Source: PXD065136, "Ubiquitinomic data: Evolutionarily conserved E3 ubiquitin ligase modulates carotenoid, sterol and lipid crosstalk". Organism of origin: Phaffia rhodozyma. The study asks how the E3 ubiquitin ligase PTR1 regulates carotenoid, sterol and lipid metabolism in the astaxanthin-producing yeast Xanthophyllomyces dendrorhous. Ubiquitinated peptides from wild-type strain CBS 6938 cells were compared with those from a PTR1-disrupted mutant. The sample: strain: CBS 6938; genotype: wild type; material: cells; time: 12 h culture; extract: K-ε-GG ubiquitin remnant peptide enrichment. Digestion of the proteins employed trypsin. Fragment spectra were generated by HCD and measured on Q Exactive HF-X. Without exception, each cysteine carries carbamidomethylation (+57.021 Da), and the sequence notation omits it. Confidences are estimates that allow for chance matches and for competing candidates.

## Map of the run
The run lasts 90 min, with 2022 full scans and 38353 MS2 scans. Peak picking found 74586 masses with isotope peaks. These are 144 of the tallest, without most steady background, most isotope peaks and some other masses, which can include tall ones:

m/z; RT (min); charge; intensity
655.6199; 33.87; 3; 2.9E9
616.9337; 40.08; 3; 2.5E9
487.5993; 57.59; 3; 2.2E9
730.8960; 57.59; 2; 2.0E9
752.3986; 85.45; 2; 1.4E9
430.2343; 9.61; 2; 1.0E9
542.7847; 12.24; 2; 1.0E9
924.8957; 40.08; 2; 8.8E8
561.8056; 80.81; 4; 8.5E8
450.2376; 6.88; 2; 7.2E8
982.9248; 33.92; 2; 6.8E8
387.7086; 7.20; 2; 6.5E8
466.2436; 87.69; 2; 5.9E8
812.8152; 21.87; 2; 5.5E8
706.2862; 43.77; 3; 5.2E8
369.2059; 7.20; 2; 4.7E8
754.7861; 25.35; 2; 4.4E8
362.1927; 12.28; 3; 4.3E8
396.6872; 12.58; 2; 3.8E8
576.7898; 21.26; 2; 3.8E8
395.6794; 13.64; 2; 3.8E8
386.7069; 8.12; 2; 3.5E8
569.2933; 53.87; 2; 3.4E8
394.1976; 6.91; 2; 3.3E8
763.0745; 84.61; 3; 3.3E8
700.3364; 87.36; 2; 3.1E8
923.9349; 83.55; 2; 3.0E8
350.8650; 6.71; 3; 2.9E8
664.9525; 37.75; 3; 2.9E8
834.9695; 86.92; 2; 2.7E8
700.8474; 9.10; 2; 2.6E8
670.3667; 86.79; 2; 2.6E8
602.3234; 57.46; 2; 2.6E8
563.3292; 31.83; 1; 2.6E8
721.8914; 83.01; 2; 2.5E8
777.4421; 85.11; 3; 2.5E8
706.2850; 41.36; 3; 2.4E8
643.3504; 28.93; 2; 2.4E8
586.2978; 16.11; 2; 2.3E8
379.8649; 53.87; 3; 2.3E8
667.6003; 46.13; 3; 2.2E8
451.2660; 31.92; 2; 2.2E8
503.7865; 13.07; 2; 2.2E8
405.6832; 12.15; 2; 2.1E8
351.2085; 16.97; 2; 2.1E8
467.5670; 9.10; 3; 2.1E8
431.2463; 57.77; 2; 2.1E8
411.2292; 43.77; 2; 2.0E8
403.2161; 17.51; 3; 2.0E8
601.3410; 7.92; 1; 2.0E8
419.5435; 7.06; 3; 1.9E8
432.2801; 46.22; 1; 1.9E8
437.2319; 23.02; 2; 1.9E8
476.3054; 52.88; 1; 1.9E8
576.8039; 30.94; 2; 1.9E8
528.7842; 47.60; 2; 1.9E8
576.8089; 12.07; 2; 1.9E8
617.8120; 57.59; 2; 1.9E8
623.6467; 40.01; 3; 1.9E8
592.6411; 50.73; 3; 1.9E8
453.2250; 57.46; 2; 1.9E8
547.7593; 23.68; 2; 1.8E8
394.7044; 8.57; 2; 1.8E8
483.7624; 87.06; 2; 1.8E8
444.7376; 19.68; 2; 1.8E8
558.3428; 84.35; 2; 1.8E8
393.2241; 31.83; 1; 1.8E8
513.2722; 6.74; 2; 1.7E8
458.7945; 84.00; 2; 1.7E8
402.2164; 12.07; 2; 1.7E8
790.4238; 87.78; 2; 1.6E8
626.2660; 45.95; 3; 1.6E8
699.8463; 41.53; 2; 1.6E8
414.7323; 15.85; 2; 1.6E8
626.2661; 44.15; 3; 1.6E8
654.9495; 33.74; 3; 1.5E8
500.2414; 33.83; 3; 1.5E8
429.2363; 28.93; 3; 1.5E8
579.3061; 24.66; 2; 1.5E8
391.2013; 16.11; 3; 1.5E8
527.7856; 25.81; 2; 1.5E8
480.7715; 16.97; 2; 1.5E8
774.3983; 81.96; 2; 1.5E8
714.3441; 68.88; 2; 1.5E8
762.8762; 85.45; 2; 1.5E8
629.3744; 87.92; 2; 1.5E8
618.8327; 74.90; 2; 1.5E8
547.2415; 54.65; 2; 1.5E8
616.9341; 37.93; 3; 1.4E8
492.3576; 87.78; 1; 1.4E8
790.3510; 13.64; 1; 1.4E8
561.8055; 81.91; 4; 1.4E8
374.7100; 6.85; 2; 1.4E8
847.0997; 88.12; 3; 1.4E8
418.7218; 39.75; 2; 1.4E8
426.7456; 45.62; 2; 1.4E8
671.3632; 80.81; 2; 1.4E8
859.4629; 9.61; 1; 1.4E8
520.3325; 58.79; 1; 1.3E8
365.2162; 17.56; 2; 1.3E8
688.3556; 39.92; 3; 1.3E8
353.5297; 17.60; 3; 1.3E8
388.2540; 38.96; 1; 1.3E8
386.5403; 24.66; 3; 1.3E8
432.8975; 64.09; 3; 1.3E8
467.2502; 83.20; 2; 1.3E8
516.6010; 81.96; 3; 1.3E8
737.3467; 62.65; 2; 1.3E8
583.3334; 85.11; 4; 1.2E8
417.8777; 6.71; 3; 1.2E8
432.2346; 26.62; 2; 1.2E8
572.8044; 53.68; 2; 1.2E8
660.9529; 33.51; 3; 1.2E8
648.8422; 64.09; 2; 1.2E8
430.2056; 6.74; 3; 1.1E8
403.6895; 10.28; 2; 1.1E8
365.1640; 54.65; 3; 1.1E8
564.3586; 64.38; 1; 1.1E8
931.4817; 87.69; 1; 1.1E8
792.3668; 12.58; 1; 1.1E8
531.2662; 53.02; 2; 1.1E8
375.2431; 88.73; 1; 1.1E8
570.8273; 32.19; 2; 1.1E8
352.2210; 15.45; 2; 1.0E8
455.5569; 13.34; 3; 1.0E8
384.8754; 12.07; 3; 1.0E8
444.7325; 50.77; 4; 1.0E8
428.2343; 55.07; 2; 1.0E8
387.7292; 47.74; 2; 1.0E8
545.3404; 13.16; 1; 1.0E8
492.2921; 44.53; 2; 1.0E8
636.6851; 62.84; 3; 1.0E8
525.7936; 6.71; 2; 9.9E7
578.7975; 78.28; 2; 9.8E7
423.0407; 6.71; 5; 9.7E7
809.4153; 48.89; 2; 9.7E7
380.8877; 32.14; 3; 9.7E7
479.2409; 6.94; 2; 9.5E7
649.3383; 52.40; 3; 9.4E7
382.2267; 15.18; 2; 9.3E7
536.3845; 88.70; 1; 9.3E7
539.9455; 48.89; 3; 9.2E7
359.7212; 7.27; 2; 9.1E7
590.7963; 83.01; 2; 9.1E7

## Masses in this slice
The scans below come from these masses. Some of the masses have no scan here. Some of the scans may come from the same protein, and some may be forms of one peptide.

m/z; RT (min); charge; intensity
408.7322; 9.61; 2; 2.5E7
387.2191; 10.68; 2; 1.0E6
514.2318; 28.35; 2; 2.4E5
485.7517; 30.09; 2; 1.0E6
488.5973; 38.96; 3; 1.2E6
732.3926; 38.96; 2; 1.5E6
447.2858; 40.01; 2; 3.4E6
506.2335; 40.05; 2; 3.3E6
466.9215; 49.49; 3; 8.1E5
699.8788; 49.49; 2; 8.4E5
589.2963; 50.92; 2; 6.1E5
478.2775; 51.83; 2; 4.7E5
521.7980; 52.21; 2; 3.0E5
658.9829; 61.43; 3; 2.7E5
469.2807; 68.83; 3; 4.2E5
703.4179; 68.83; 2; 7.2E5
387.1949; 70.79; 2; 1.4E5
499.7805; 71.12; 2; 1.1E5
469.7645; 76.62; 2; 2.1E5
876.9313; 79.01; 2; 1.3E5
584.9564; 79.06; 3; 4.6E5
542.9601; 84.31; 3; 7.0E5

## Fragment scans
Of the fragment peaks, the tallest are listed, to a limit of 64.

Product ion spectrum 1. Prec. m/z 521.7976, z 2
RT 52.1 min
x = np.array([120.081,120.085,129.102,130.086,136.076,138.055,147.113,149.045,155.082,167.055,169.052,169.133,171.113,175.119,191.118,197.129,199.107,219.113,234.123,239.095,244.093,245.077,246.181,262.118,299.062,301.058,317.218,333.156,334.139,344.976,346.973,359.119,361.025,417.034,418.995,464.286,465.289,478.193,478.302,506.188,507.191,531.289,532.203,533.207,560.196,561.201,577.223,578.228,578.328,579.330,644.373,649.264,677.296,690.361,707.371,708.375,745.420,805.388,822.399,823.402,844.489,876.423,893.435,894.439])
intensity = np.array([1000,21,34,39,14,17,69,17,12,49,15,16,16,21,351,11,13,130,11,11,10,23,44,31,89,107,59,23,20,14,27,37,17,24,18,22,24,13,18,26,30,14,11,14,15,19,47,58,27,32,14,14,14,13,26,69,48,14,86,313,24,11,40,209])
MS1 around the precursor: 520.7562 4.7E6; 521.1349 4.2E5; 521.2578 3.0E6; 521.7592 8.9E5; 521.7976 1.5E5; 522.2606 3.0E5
ID: TPVTILNER (highly likely)
Source protein: RNA helicase (A0A0F7SW81, Phaffia rhodozyma)
Peak annotations: 175.119 (y1+); 531.289 (y4+); 644.373 (y5+); 745.420 (y6+); 844.489 (y7+); 199.107 (b2+); 171.113 (a2+)

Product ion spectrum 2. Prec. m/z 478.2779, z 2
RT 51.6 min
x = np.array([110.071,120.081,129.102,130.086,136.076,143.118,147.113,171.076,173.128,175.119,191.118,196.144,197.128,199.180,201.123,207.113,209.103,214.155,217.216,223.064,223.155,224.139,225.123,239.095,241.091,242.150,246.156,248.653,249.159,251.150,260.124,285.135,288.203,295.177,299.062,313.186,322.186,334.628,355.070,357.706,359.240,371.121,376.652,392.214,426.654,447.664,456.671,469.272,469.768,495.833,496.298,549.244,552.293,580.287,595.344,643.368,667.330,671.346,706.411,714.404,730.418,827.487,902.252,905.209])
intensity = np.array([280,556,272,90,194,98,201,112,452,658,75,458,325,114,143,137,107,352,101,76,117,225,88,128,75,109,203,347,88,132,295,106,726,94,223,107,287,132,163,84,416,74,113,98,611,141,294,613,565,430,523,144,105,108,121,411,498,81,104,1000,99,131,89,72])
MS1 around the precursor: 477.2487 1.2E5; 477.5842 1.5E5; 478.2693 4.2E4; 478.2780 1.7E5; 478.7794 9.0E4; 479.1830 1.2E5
ID: QLAFHLAR (almost certain)
Source protein: 26S proteasome regulatory subunit RPN1 (A0A0F7SQA7, Phaffia rhodozyma)
Peak annotations: 175.119 (y1+); 246.156 (y2+); 359.240 (y3+); 496.298 (y4+); 248.653 (y4++); 643.368 (y5+); 322.186 (y5++); 714.404 (y6+); 357.706 (y6++); 827.487 (y7+); 242.150 (b2+); 313.186 (b3+); 224.139 (b2-H2O+); 225.123 (b2-NH3+); 295.177 (b3-H2O+); 580.287 (b5-NH3+); 214.155 (a2+); 469.272 (prec-H2O++); 469.768 (prec-NH3++); 223.155 (internal-HL-CO); 251.150 (internal-HL); 285.135 (internal-FH); 110.071 (H immonium); 120.081 (F immonium)

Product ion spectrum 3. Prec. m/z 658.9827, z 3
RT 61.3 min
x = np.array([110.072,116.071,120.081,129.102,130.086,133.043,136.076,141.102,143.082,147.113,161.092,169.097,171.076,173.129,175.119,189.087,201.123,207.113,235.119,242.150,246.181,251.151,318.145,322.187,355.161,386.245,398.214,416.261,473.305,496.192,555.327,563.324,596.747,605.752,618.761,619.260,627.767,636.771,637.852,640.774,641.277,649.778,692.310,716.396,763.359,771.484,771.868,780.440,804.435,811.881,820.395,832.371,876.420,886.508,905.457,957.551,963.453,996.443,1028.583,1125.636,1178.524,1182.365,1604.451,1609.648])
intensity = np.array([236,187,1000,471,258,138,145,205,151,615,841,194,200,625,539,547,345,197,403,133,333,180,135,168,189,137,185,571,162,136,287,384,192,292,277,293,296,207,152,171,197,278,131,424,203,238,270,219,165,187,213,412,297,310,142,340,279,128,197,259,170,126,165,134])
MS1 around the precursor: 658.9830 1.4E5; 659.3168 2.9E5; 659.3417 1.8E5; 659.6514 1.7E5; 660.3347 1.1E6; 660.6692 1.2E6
ID: TSFPHLNTNSCNENLVK (almost certain)
Source protein: RNA helicase (A0A0F7SW81, Phaffia rhodozyma)
Peak annotations: 147.113 (y1+); 246.181 (y2+); 473.305 (y4+); 716.396 (y6+); 876.420 (y7+); 963.453 (y8+); 771.868 (y13++); 820.395 (y14++); 189.087 (b2+); 129.102 (y1-H2O+); 130.086 (y1-NH3+); 763.359 (y13-NH3++); 811.881 (y14-NH3++); 171.076 (b2-H2O+); 318.145 (b3-H2O+); 161.092 (a2+); 110.072 (H immonium); 120.081 (F immonium); 133.043 (C(cam) immonium)

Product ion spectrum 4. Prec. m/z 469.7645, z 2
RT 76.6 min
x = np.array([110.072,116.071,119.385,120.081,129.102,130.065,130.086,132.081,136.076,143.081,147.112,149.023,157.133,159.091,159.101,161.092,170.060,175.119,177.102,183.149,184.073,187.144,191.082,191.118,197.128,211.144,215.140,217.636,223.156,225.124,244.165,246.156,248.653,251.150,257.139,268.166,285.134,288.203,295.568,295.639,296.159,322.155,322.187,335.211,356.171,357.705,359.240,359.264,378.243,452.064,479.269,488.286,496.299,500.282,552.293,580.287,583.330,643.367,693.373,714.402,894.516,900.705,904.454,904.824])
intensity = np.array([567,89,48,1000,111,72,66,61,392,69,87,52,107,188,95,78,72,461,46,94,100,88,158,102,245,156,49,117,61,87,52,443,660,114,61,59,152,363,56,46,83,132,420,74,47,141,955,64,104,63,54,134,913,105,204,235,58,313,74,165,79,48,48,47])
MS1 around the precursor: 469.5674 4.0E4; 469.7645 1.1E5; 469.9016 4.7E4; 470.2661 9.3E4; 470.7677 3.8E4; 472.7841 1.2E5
Against scan 2, this peptide measures about 17.03 Da lighter. Shared peaks include scan 2's y2+, y3+, y4+, y4++, y5+, y5++, y6+ and y6++. Moved by the same mass: that scan's b2+ to 225.124, b3+ to 296.159.
ID: [Gln->pyro-Glu]-QLAFHLAR (almost certain)
Source protein: 26S proteasome regulatory subunit RPN1 (A0A0F7SQA7, Phaffia rhodozyma)
Peak annotations: 175.119 (y1+); 246.156 (y2+); 359.240 (y3+); 496.299 (y4+); 248.653 (y4++); 643.367 (y5+); 322.187 (y5++); 714.402 (y6+); 357.705 (y6++); 225.124 (b2+); 296.159 (b3+); 580.287 (b5+); 693.373 (b6+); 479.269 (y4-NH3+); 197.128 (a2+); 268.166 (a3+); 552.293 (a5+); 223.156 (internal-HL-CO); 251.150 (internal-HL); 257.139 (internal-FH-CO); 285.134 (internal-FH); 356.171 (internal-AFH); 110.072 (H immonium); 120.081 (F immonium)

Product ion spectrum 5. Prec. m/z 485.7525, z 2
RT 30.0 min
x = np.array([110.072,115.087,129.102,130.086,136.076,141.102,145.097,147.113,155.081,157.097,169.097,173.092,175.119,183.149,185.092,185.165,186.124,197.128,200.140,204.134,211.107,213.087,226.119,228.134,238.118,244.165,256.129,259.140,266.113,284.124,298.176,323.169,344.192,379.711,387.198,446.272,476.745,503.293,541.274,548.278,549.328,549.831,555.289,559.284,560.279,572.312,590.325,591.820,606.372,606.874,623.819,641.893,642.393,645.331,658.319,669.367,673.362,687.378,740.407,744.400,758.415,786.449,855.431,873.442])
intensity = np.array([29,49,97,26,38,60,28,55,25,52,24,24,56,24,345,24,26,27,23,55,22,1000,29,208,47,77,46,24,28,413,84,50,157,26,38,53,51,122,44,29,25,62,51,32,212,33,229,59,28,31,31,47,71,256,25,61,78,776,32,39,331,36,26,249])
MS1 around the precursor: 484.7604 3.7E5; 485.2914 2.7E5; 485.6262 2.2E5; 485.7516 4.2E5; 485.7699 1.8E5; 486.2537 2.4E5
ID: none found

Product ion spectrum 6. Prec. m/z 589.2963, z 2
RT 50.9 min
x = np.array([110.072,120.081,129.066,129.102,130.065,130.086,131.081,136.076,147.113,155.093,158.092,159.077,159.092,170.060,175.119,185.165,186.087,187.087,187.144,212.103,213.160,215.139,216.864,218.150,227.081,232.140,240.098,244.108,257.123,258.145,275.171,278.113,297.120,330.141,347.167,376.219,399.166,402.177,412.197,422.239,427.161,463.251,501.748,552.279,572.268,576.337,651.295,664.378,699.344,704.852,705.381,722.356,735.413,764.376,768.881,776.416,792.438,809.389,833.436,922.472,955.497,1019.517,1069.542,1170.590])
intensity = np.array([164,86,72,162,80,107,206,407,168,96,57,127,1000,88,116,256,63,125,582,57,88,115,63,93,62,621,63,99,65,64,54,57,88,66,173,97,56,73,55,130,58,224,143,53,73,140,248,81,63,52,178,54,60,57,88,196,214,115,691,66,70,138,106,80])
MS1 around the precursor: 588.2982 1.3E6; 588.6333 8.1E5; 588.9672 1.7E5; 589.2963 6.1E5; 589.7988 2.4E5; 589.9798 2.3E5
ID: SAWGAELSTQK (almost certain)
Source protein: 26S proteasome regulatory subunit RPN1 (A0A0F7SQA7, Phaffia rhodozyma)
Peak annotations: 147.113 (y1+); 275.171 (y2+); 376.219 (y3+); 463.251 (y4+); 576.337 (y5+); 705.381 (y6+); 776.416 (y7+); 833.436 (y8+); 1019.517 (y9+); 159.077 (b2+); 402.177 (b4+); 129.102 (y1-H2O+); 130.086 (y1-NH3+); 258.145 (y2-NH3+); 501.748 (y9-NH3++); 131.081 (a2+); 159.092 (W immonium)

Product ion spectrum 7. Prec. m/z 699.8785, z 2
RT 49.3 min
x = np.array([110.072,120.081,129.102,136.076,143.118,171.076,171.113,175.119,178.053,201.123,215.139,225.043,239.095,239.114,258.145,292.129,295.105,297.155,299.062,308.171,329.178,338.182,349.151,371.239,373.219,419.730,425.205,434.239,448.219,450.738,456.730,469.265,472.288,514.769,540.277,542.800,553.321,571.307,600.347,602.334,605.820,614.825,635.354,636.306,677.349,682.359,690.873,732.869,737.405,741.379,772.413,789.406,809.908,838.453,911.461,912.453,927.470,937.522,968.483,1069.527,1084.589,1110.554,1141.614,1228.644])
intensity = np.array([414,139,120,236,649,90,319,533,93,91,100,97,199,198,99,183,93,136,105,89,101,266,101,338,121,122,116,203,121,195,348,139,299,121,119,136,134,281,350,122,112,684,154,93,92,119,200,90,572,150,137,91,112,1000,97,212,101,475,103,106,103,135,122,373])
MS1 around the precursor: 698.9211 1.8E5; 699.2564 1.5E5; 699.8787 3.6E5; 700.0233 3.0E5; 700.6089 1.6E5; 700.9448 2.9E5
ID: GISGFVTHQTPVR (almost certain)
Source protein: 26S proteasome regulatory subunit RPN1 (A0A0F7SQA7, Phaffia rhodozyma)
Peak annotations: 175.119 (y1+); 371.239 (y3+); 472.288 (y4+); 600.347 (y5+); 737.405 (y6+); 838.453 (y7+); 419.730 (y7++); 937.522 (y8+); 469.265 (y8++); 1084.589 (y9+); 542.800 (y9++); 1141.614 (y10+); 571.307 (y10++); 1228.644 (y11+); 614.825 (y11++); 171.113 (b2+); 258.145 (b3+); 927.470 (b9+); 605.820 (y11-H2O++); 297.155 (b4-H2O+); 143.118 (a2+); 690.873 (prec-H2O++); 201.123 (internal-IS); 239.114 (internal-TH); 292.129 (internal-SGF); 338.182 (internal-VTH); 110.072 (H immonium); 120.081 (F immonium)

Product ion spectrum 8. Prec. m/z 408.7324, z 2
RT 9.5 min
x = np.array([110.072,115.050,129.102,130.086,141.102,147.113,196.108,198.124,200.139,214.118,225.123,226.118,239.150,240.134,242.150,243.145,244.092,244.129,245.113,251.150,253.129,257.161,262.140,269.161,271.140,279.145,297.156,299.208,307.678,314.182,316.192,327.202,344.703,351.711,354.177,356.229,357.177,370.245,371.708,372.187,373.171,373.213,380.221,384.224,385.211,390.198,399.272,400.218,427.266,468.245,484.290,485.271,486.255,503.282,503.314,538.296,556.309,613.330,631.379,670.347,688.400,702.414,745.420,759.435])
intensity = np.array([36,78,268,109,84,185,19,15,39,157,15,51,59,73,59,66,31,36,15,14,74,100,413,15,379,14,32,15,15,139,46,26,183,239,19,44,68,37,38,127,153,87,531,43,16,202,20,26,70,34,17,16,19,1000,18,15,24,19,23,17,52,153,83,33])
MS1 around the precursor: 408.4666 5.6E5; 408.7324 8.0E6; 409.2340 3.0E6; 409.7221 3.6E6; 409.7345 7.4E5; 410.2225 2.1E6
ID: KANIGEGK (about even); KAINGEGK (less likely)
Peak annotations, taking the likeliest candidate: 147.113 (y1+); 390.198 (y4+); 503.282 (y5+); 200.139 (b2+); 314.182 (b3+); 427.266 (b4+); 484.290 (b5+); 613.330 (b6+); 670.347 (b7+); 129.102 (y1-H2O+); 130.086 (y1-NH3+); 372.187 (y4-H2O+); 373.171 (y4-NH3+); 485.271 (y5-H2O+); 486.255 (y5-NH3+); 297.156 (b3-NH3+); 399.272 (a4+); 400.218 (prec-NH3++); 244.092 (internal-GEG); 357.177 (internal-IGEG)

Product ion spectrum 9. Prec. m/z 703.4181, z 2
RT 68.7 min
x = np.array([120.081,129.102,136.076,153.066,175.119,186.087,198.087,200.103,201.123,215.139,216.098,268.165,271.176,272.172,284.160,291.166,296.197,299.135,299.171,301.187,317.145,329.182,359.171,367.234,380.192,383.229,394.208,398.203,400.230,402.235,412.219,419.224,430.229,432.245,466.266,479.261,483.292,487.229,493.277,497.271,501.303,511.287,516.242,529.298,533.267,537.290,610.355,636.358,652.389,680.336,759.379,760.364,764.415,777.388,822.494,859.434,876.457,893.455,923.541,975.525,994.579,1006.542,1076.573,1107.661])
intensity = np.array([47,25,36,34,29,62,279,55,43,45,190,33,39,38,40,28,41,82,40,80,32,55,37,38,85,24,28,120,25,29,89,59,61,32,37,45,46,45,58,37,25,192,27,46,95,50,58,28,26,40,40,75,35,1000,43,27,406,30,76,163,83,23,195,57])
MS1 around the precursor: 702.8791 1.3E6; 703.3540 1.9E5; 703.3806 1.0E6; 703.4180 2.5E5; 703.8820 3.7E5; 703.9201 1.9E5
ID: AGAVLATGILHAGVR (highly likely)
Source protein: 26S proteasome regulatory subunit RPN1 (A0A0F7SQA7, Phaffia rhodozyma)
Peak annotations: 175.119 (y1+); 652.389 (y6+); 822.494 (y8+); 923.541 (y9+); 994.579 (y10+); 1107.661 (y11+); 200.103 (b3+); 299.171 (b4+); 483.292 (b6+); 271.176 (a4+)
Further peaks fit a co-eluting peptide: GSALTVVPFNQGSK [z=2] - 216.098 (b3+); 291.166 (y3+); 329.182 (b4+); 419.224 (y4+); 430.229 (b5+); 529.298 (b6+); 533.267 (y5+); 680.336 (y6+); 777.388 (y7+); 876.457 (y8+); 975.525 (y9+); 1076.573 (y10+)

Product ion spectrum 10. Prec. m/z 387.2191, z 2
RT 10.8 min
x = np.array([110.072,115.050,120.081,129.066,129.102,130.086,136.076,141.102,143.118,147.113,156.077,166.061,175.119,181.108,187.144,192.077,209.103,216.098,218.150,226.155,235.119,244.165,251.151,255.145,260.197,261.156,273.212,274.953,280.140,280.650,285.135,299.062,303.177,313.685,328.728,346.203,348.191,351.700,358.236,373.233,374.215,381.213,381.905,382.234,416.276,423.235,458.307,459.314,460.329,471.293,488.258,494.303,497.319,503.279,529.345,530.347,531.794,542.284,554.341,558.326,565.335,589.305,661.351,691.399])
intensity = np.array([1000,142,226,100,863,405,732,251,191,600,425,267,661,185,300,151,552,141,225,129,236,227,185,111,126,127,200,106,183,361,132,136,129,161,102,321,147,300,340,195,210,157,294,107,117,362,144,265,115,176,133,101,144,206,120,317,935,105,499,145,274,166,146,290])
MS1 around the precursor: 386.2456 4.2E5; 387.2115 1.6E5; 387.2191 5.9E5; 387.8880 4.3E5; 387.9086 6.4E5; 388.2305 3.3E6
ID: AHAIYAK (almost certain)
Source protein: 26S proteasome regulatory subunit RPN1 (A0A0F7SQA7, Phaffia rhodozyma)
Peak annotations: 147.113 (y1+); 218.150 (y2+); 381.213 (y3+); 565.335 (y5+); 351.700 (y6++); 209.103 (b2+); 280.140 (b3+); 129.102 (y1-H2O+); 130.086 (y1-NH3+); 181.108 (a2+); 348.191 (internal-AIY); 110.072 (H immonium); 136.076 (Y immonium)

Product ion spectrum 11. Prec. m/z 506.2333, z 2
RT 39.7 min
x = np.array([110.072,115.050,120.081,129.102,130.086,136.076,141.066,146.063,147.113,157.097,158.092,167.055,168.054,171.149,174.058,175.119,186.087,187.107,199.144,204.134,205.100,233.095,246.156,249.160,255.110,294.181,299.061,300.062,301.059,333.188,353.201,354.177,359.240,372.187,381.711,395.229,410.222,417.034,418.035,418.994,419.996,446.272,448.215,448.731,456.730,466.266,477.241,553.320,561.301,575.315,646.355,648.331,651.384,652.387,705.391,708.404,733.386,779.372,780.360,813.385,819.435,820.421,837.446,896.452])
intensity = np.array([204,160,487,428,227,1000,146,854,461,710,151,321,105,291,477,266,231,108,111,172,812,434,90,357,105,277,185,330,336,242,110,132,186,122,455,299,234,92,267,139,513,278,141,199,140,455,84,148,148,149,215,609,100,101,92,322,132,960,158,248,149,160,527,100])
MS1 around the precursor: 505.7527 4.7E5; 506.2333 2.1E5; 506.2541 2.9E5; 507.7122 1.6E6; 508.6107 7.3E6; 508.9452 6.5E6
ID: TMMSIDSAR (almost certain)
Source protein: 26S proteasome regulatory subunit RPN1 (A0A0F7SQA7, Phaffia rhodozyma)
Peak annotations: 175.119 (y1+); 246.156 (y2+); 333.188 (y3+); 448.215 (y4+); 561.301 (y5+); 648.331 (y6+); 779.372 (y7+); 233.095 (b2+); 158.092 (y1-NH3+); 205.100 (a2+)

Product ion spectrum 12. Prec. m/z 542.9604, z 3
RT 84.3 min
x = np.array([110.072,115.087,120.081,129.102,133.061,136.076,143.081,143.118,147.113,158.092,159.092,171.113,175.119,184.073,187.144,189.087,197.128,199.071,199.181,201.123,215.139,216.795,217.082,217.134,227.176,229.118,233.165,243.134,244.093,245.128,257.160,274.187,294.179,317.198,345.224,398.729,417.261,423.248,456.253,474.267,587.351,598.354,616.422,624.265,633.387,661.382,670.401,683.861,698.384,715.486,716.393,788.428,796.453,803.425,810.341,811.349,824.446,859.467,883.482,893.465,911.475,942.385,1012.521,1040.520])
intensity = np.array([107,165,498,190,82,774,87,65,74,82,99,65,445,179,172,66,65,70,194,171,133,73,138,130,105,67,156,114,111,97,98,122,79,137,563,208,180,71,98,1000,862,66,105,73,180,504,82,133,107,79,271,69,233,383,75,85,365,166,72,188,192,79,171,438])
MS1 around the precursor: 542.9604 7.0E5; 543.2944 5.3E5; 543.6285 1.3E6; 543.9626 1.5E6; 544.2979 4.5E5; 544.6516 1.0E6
ID: FLRPFYSELEAVR (almost certain)
Source protein: 26S proteasome regulatory subunit RPN1 (A0A0F7SQA7, Phaffia rhodozyma)
Peak annotations: 175.119 (y1+); 274.187 (y2+); 345.224 (y3+); 474.267 (y4+); 587.351 (y5+); 294.179 (y5++); 716.393 (y6+); 803.425 (y7+); 683.861 (y11++); 417.261 (b3+); 661.382 (b5+); 824.446 (b6+); 911.475 (b7+); 1040.520 (b8+); 158.092 (y1-NH3+); 257.160 (y2-NH3+); 456.253 (y4-H2O+); 698.384 (y6-H2O+); 893.465 (b7-H2O+); 233.165 (a2+); 633.387 (a5+); 796.453 (a6+); 883.482 (a7+); 1012.521 (a8+); 143.118 (internal-AV-CO); 171.113 (internal-AV); 189.087 (internal-SE-CO); 199.071 (internal-SE-H2O); 215.139 (internal-EL-CO); 217.082 (internal-SE); 217.134 (internal-PF-CO); 243.134 (internal-EL); 245.128 (internal-PF); 624.265 (internal-PFYSE); 120.081 (F immonium); 136.076 (Y immonium)

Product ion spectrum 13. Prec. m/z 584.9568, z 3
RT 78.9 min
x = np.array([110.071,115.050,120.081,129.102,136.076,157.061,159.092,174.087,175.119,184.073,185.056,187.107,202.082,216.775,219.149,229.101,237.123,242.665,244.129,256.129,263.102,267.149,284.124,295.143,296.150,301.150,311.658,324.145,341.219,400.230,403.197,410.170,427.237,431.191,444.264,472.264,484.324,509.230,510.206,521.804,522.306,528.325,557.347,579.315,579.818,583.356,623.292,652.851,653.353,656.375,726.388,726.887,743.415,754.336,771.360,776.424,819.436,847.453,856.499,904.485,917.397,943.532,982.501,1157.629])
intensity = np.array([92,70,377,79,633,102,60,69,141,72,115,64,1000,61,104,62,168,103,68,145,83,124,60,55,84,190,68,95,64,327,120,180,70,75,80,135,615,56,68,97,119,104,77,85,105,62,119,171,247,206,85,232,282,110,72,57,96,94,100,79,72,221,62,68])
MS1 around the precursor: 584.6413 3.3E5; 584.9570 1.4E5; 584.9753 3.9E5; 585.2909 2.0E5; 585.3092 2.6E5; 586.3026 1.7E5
ID: QFNHLMYYGDPVIR (highly likely)
Source protein: 26S proteasome regulatory subunit RPN1 (A0A0F7SQA7, Phaffia rhodozyma)
Peak annotations: 175.119 (y1+); 484.324 (y4+); 242.665 (y4++); 656.375 (y6+); 819.436 (y7+); 982.501 (y8+); 771.360 (b6+); 509.230 (b4-H2O+); 510.206 (b4-NH3+); 623.292 (b5-NH3+); 311.658 (b5-H2O++); 754.336 (b6-NH3+); 917.397 (b7-NH3+); 110.071 (H immonium); 120.081 (F immonium); 136.076 (Y immonium)
Further peaks fit a co-eluting peptide: SNVFFDVSISQKPAGR [z=3] - 202.082 (b2+); 301.150 (b3+); 400.230 (y4+); 528.325 (y5+); 743.415 (y7+); 856.499 (y8+); 943.532 (y9+); 1157.629 (y11+)

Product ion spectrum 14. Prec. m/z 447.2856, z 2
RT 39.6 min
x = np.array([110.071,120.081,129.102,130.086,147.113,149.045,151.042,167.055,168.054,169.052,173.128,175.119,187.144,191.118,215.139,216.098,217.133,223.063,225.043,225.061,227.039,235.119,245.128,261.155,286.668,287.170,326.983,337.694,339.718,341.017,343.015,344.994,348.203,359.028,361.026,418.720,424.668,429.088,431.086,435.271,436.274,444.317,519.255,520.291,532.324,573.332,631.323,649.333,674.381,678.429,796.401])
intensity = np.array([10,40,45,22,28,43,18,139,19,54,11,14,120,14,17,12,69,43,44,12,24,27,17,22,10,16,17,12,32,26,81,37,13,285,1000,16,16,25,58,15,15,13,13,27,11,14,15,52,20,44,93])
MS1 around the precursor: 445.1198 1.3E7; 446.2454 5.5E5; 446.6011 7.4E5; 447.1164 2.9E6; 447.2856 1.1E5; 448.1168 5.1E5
ID: unassigned

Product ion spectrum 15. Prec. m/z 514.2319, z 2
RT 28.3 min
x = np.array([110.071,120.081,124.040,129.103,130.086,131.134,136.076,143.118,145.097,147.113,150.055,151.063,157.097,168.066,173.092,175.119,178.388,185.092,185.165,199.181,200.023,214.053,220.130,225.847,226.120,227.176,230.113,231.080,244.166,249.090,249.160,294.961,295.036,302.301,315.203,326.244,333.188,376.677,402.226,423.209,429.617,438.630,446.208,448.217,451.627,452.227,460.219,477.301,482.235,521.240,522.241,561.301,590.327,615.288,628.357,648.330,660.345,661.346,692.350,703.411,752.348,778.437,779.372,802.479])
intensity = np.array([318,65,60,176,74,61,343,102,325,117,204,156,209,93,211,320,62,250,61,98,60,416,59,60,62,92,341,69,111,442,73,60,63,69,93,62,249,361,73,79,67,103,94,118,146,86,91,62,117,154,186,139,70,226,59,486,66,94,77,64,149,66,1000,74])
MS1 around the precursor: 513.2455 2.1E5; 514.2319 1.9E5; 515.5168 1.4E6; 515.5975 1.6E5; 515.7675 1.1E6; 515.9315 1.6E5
Against scan 11, this peptide measures about 16.00 Da heavier. Shared peaks include that scan's y1+, y3+, y4+, y5+, y6+ and y7+. Shifted by that mass: that scan's b2+ to 249.090.
ID: TM[Oxidation]MSIDSAR (almost certain)
Source protein: 26S proteasome regulatory subunit RPN1 (A0A0F7SQA7, Phaffia rhodozyma)
Peak annotations: 175.119 (y1+); 333.188 (y3+); 448.217 (y4+); 561.301 (y5+); 648.330 (y6+); 779.372 (y7+); 249.090 (b2+); 185.092 (b2-CH4SO+); 231.080 (b2-H2O+); 482.235 (prec-CH4SO++)

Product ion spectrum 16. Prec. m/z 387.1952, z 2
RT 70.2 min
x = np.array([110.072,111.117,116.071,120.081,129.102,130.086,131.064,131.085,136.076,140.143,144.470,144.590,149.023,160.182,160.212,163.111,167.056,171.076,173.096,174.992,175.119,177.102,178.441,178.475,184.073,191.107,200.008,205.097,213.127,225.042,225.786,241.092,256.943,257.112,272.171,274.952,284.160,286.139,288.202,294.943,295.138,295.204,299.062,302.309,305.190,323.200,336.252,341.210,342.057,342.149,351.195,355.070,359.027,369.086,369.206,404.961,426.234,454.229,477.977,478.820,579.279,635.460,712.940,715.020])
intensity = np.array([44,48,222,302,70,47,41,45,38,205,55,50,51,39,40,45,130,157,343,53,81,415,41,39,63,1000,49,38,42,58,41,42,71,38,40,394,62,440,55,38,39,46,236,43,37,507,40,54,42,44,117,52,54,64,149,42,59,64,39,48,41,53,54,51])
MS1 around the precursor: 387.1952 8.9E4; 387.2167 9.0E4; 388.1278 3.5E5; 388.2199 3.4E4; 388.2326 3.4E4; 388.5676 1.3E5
ID: not identified

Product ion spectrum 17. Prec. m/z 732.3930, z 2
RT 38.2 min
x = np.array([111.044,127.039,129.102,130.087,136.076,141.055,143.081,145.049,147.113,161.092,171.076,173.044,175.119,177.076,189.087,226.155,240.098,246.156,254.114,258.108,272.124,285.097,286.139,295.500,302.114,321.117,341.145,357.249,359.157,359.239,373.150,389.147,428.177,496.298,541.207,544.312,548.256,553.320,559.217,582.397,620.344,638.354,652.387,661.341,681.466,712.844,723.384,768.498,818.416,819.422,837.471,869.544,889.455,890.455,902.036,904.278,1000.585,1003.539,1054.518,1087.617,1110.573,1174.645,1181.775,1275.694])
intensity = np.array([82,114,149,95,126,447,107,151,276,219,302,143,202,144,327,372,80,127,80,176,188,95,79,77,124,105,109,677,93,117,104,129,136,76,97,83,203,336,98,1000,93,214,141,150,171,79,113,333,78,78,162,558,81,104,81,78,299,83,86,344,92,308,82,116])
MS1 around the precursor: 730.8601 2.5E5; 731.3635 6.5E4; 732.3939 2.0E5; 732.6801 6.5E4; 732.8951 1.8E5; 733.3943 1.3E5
ID: TSTSSMTSVPKPLK (almost certain)
Source protein: 26S proteasome regulatory subunit RPN1 (A0A0F7SQA7, Phaffia rhodozyma)
Peak annotations: 147.113 (y1+); 357.249 (y3+); 582.397 (y5+); 681.466 (y6+); 768.498 (y7+); 869.544 (y8+); 1000.585 (y9+); 1087.617 (y10+); 544.312 (y10++); 1174.645 (y11+); 1275.694 (y12+); 638.354 (y12++); 189.087 (b2+); 129.102 (y1-H2O+); 130.087 (y1-NH3+); 171.076 (b2-H2O+); 272.124 (b3-H2O+); 359.157 (b4-H2O+); 161.092 (a2+); 723.384 (prec-H2O++); 226.155 (internal-PK)

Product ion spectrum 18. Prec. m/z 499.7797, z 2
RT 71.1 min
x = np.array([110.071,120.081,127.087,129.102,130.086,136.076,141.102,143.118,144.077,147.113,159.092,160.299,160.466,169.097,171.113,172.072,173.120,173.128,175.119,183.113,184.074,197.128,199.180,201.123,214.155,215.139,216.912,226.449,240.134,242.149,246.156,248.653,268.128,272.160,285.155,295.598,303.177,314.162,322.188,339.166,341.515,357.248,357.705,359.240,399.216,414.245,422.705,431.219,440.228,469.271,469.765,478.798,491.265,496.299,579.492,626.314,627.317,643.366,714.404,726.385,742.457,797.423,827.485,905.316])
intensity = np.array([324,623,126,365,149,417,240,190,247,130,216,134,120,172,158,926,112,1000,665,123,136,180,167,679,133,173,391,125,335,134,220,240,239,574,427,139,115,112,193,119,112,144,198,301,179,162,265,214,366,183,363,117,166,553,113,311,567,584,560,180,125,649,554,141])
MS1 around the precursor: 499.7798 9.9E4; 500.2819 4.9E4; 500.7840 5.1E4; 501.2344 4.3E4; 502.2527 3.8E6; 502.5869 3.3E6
Compared with scan 2, this peptide measures about 43.00 Da heavier. The peaks in common include scan 2's y3+, y4+, y4++, y5+, y5++, y6+, y6++ and y7+. Moved by the same mass: that scan's b2+ to 285.155.
ID: [Carbamyl]-QLAFHLAR (highly likely)
Source protein: 26S proteasome regulatory subunit RPN1 (A0A0F7SQA7, Phaffia rhodozyma)
Peak annotations: 175.119 (y1+); 246.156 (y2+); 359.240 (y3+); 496.299 (y4+); 248.653 (y4++); 643.366 (y5+); 322.188 (y5++); 714.404 (y6+); 357.705 (y6++); 827.485 (y7+); 414.245 (y7++); 172.072 (b1+); 285.155 (b2+); 268.128 (b2-NH3+); 339.166 (b3-NH3+); 144.077 (a1+); 491.265 (prec-NH3++); 110.071 (H immonium); 120.081 (F immonium)

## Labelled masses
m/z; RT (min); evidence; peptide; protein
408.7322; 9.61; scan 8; KANIGEGK (only a guess); -
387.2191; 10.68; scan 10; AHAIYAK; 26S proteasome regulatory subunit RPN1 (A0A0F7SQA7)
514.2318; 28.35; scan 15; TM[Oxidation]MSIDSAR; 26S proteasome regulatory subunit RPN1 (A0A0F7SQA7)
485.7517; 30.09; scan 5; unassigned; -
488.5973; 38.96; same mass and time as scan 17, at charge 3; TSTSSMTSVPKPLK; 26S proteasome regulatory subunit RPN1 (A0A0F7SQA7)
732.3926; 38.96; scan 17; TSTSSMTSVPKPLK; 26S proteasome regulatory subunit RPN1 (A0A0F7SQA7)
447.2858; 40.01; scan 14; unassigned; -
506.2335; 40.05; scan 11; TMMSIDSAR; 26S proteasome regulatory subunit RPN1 (A0A0F7SQA7)
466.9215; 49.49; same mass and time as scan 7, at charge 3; GISGFVTHQTPVR; 26S proteasome regulatory subunit RPN1 (A0A0F7SQA7)
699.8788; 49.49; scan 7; GISGFVTHQTPVR; 26S proteasome regulatory subunit RPN1 (A0A0F7SQA7)
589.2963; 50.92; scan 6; SAWGAELSTQK; 26S proteasome regulatory subunit RPN1 (A0A0F7SQA7)
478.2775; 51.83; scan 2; QLAFHLAR; 26S proteasome regulatory subunit RPN1 (A0A0F7SQA7)
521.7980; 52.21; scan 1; TPVTILNER; RNA helicase (A0A0F7SW81)
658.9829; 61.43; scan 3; TSFPHLNTNSCNENLVK; RNA helicase (A0A0F7SW81)
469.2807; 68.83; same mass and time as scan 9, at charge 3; AGAVLATGILHAGVR; 26S proteasome regulatory subunit RPN1 (A0A0F7SQA7)
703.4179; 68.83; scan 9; AGAVLATGILHAGVR; 26S proteasome regulatory subunit RPN1 (A0A0F7SQA7)
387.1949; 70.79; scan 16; unassigned; -
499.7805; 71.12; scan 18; [Carbamyl]-QLAFHLAR; 26S proteasome regulatory subunit RPN1 (A0A0F7SQA7)
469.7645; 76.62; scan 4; [Gln->pyro-Glu]-QLAFHLAR; 26S proteasome regulatory subunit RPN1 (A0A0F7SQA7)
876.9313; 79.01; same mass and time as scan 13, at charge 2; QFNHLMYYGDPVIR; 26S proteasome regulatory subunit RPN1 (A0A0F7SQA7)
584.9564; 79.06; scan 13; QFNHLMYYGDPVIR; 26S proteasome regulatory subunit RPN1 (A0A0F7SQA7)
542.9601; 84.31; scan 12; FLRPFYSELEAVR; 26S proteasome regulatory subunit RPN1 (A0A0F7SQA7)

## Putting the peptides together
- Scans 1 and 3: 2 peptides of RNA helicase (A0A0F7SW81, Phaffia rhodozyma). These scans cover residues 51-59 and 1255-1271 of its 1437 residues.
- Scans 2, 4, 6, 7, 9, 10, 11, 12, 13, 15, 17 and 18: 9 peptides of 26S proteasome regulatory subunit RPN1 (A0A0F7SQA7, Phaffia rhodozyma). These scans cover residues 98-135, 303-309, 344-351, 418-426, 501-515, 713-726 and 900-912 of its 950 residues.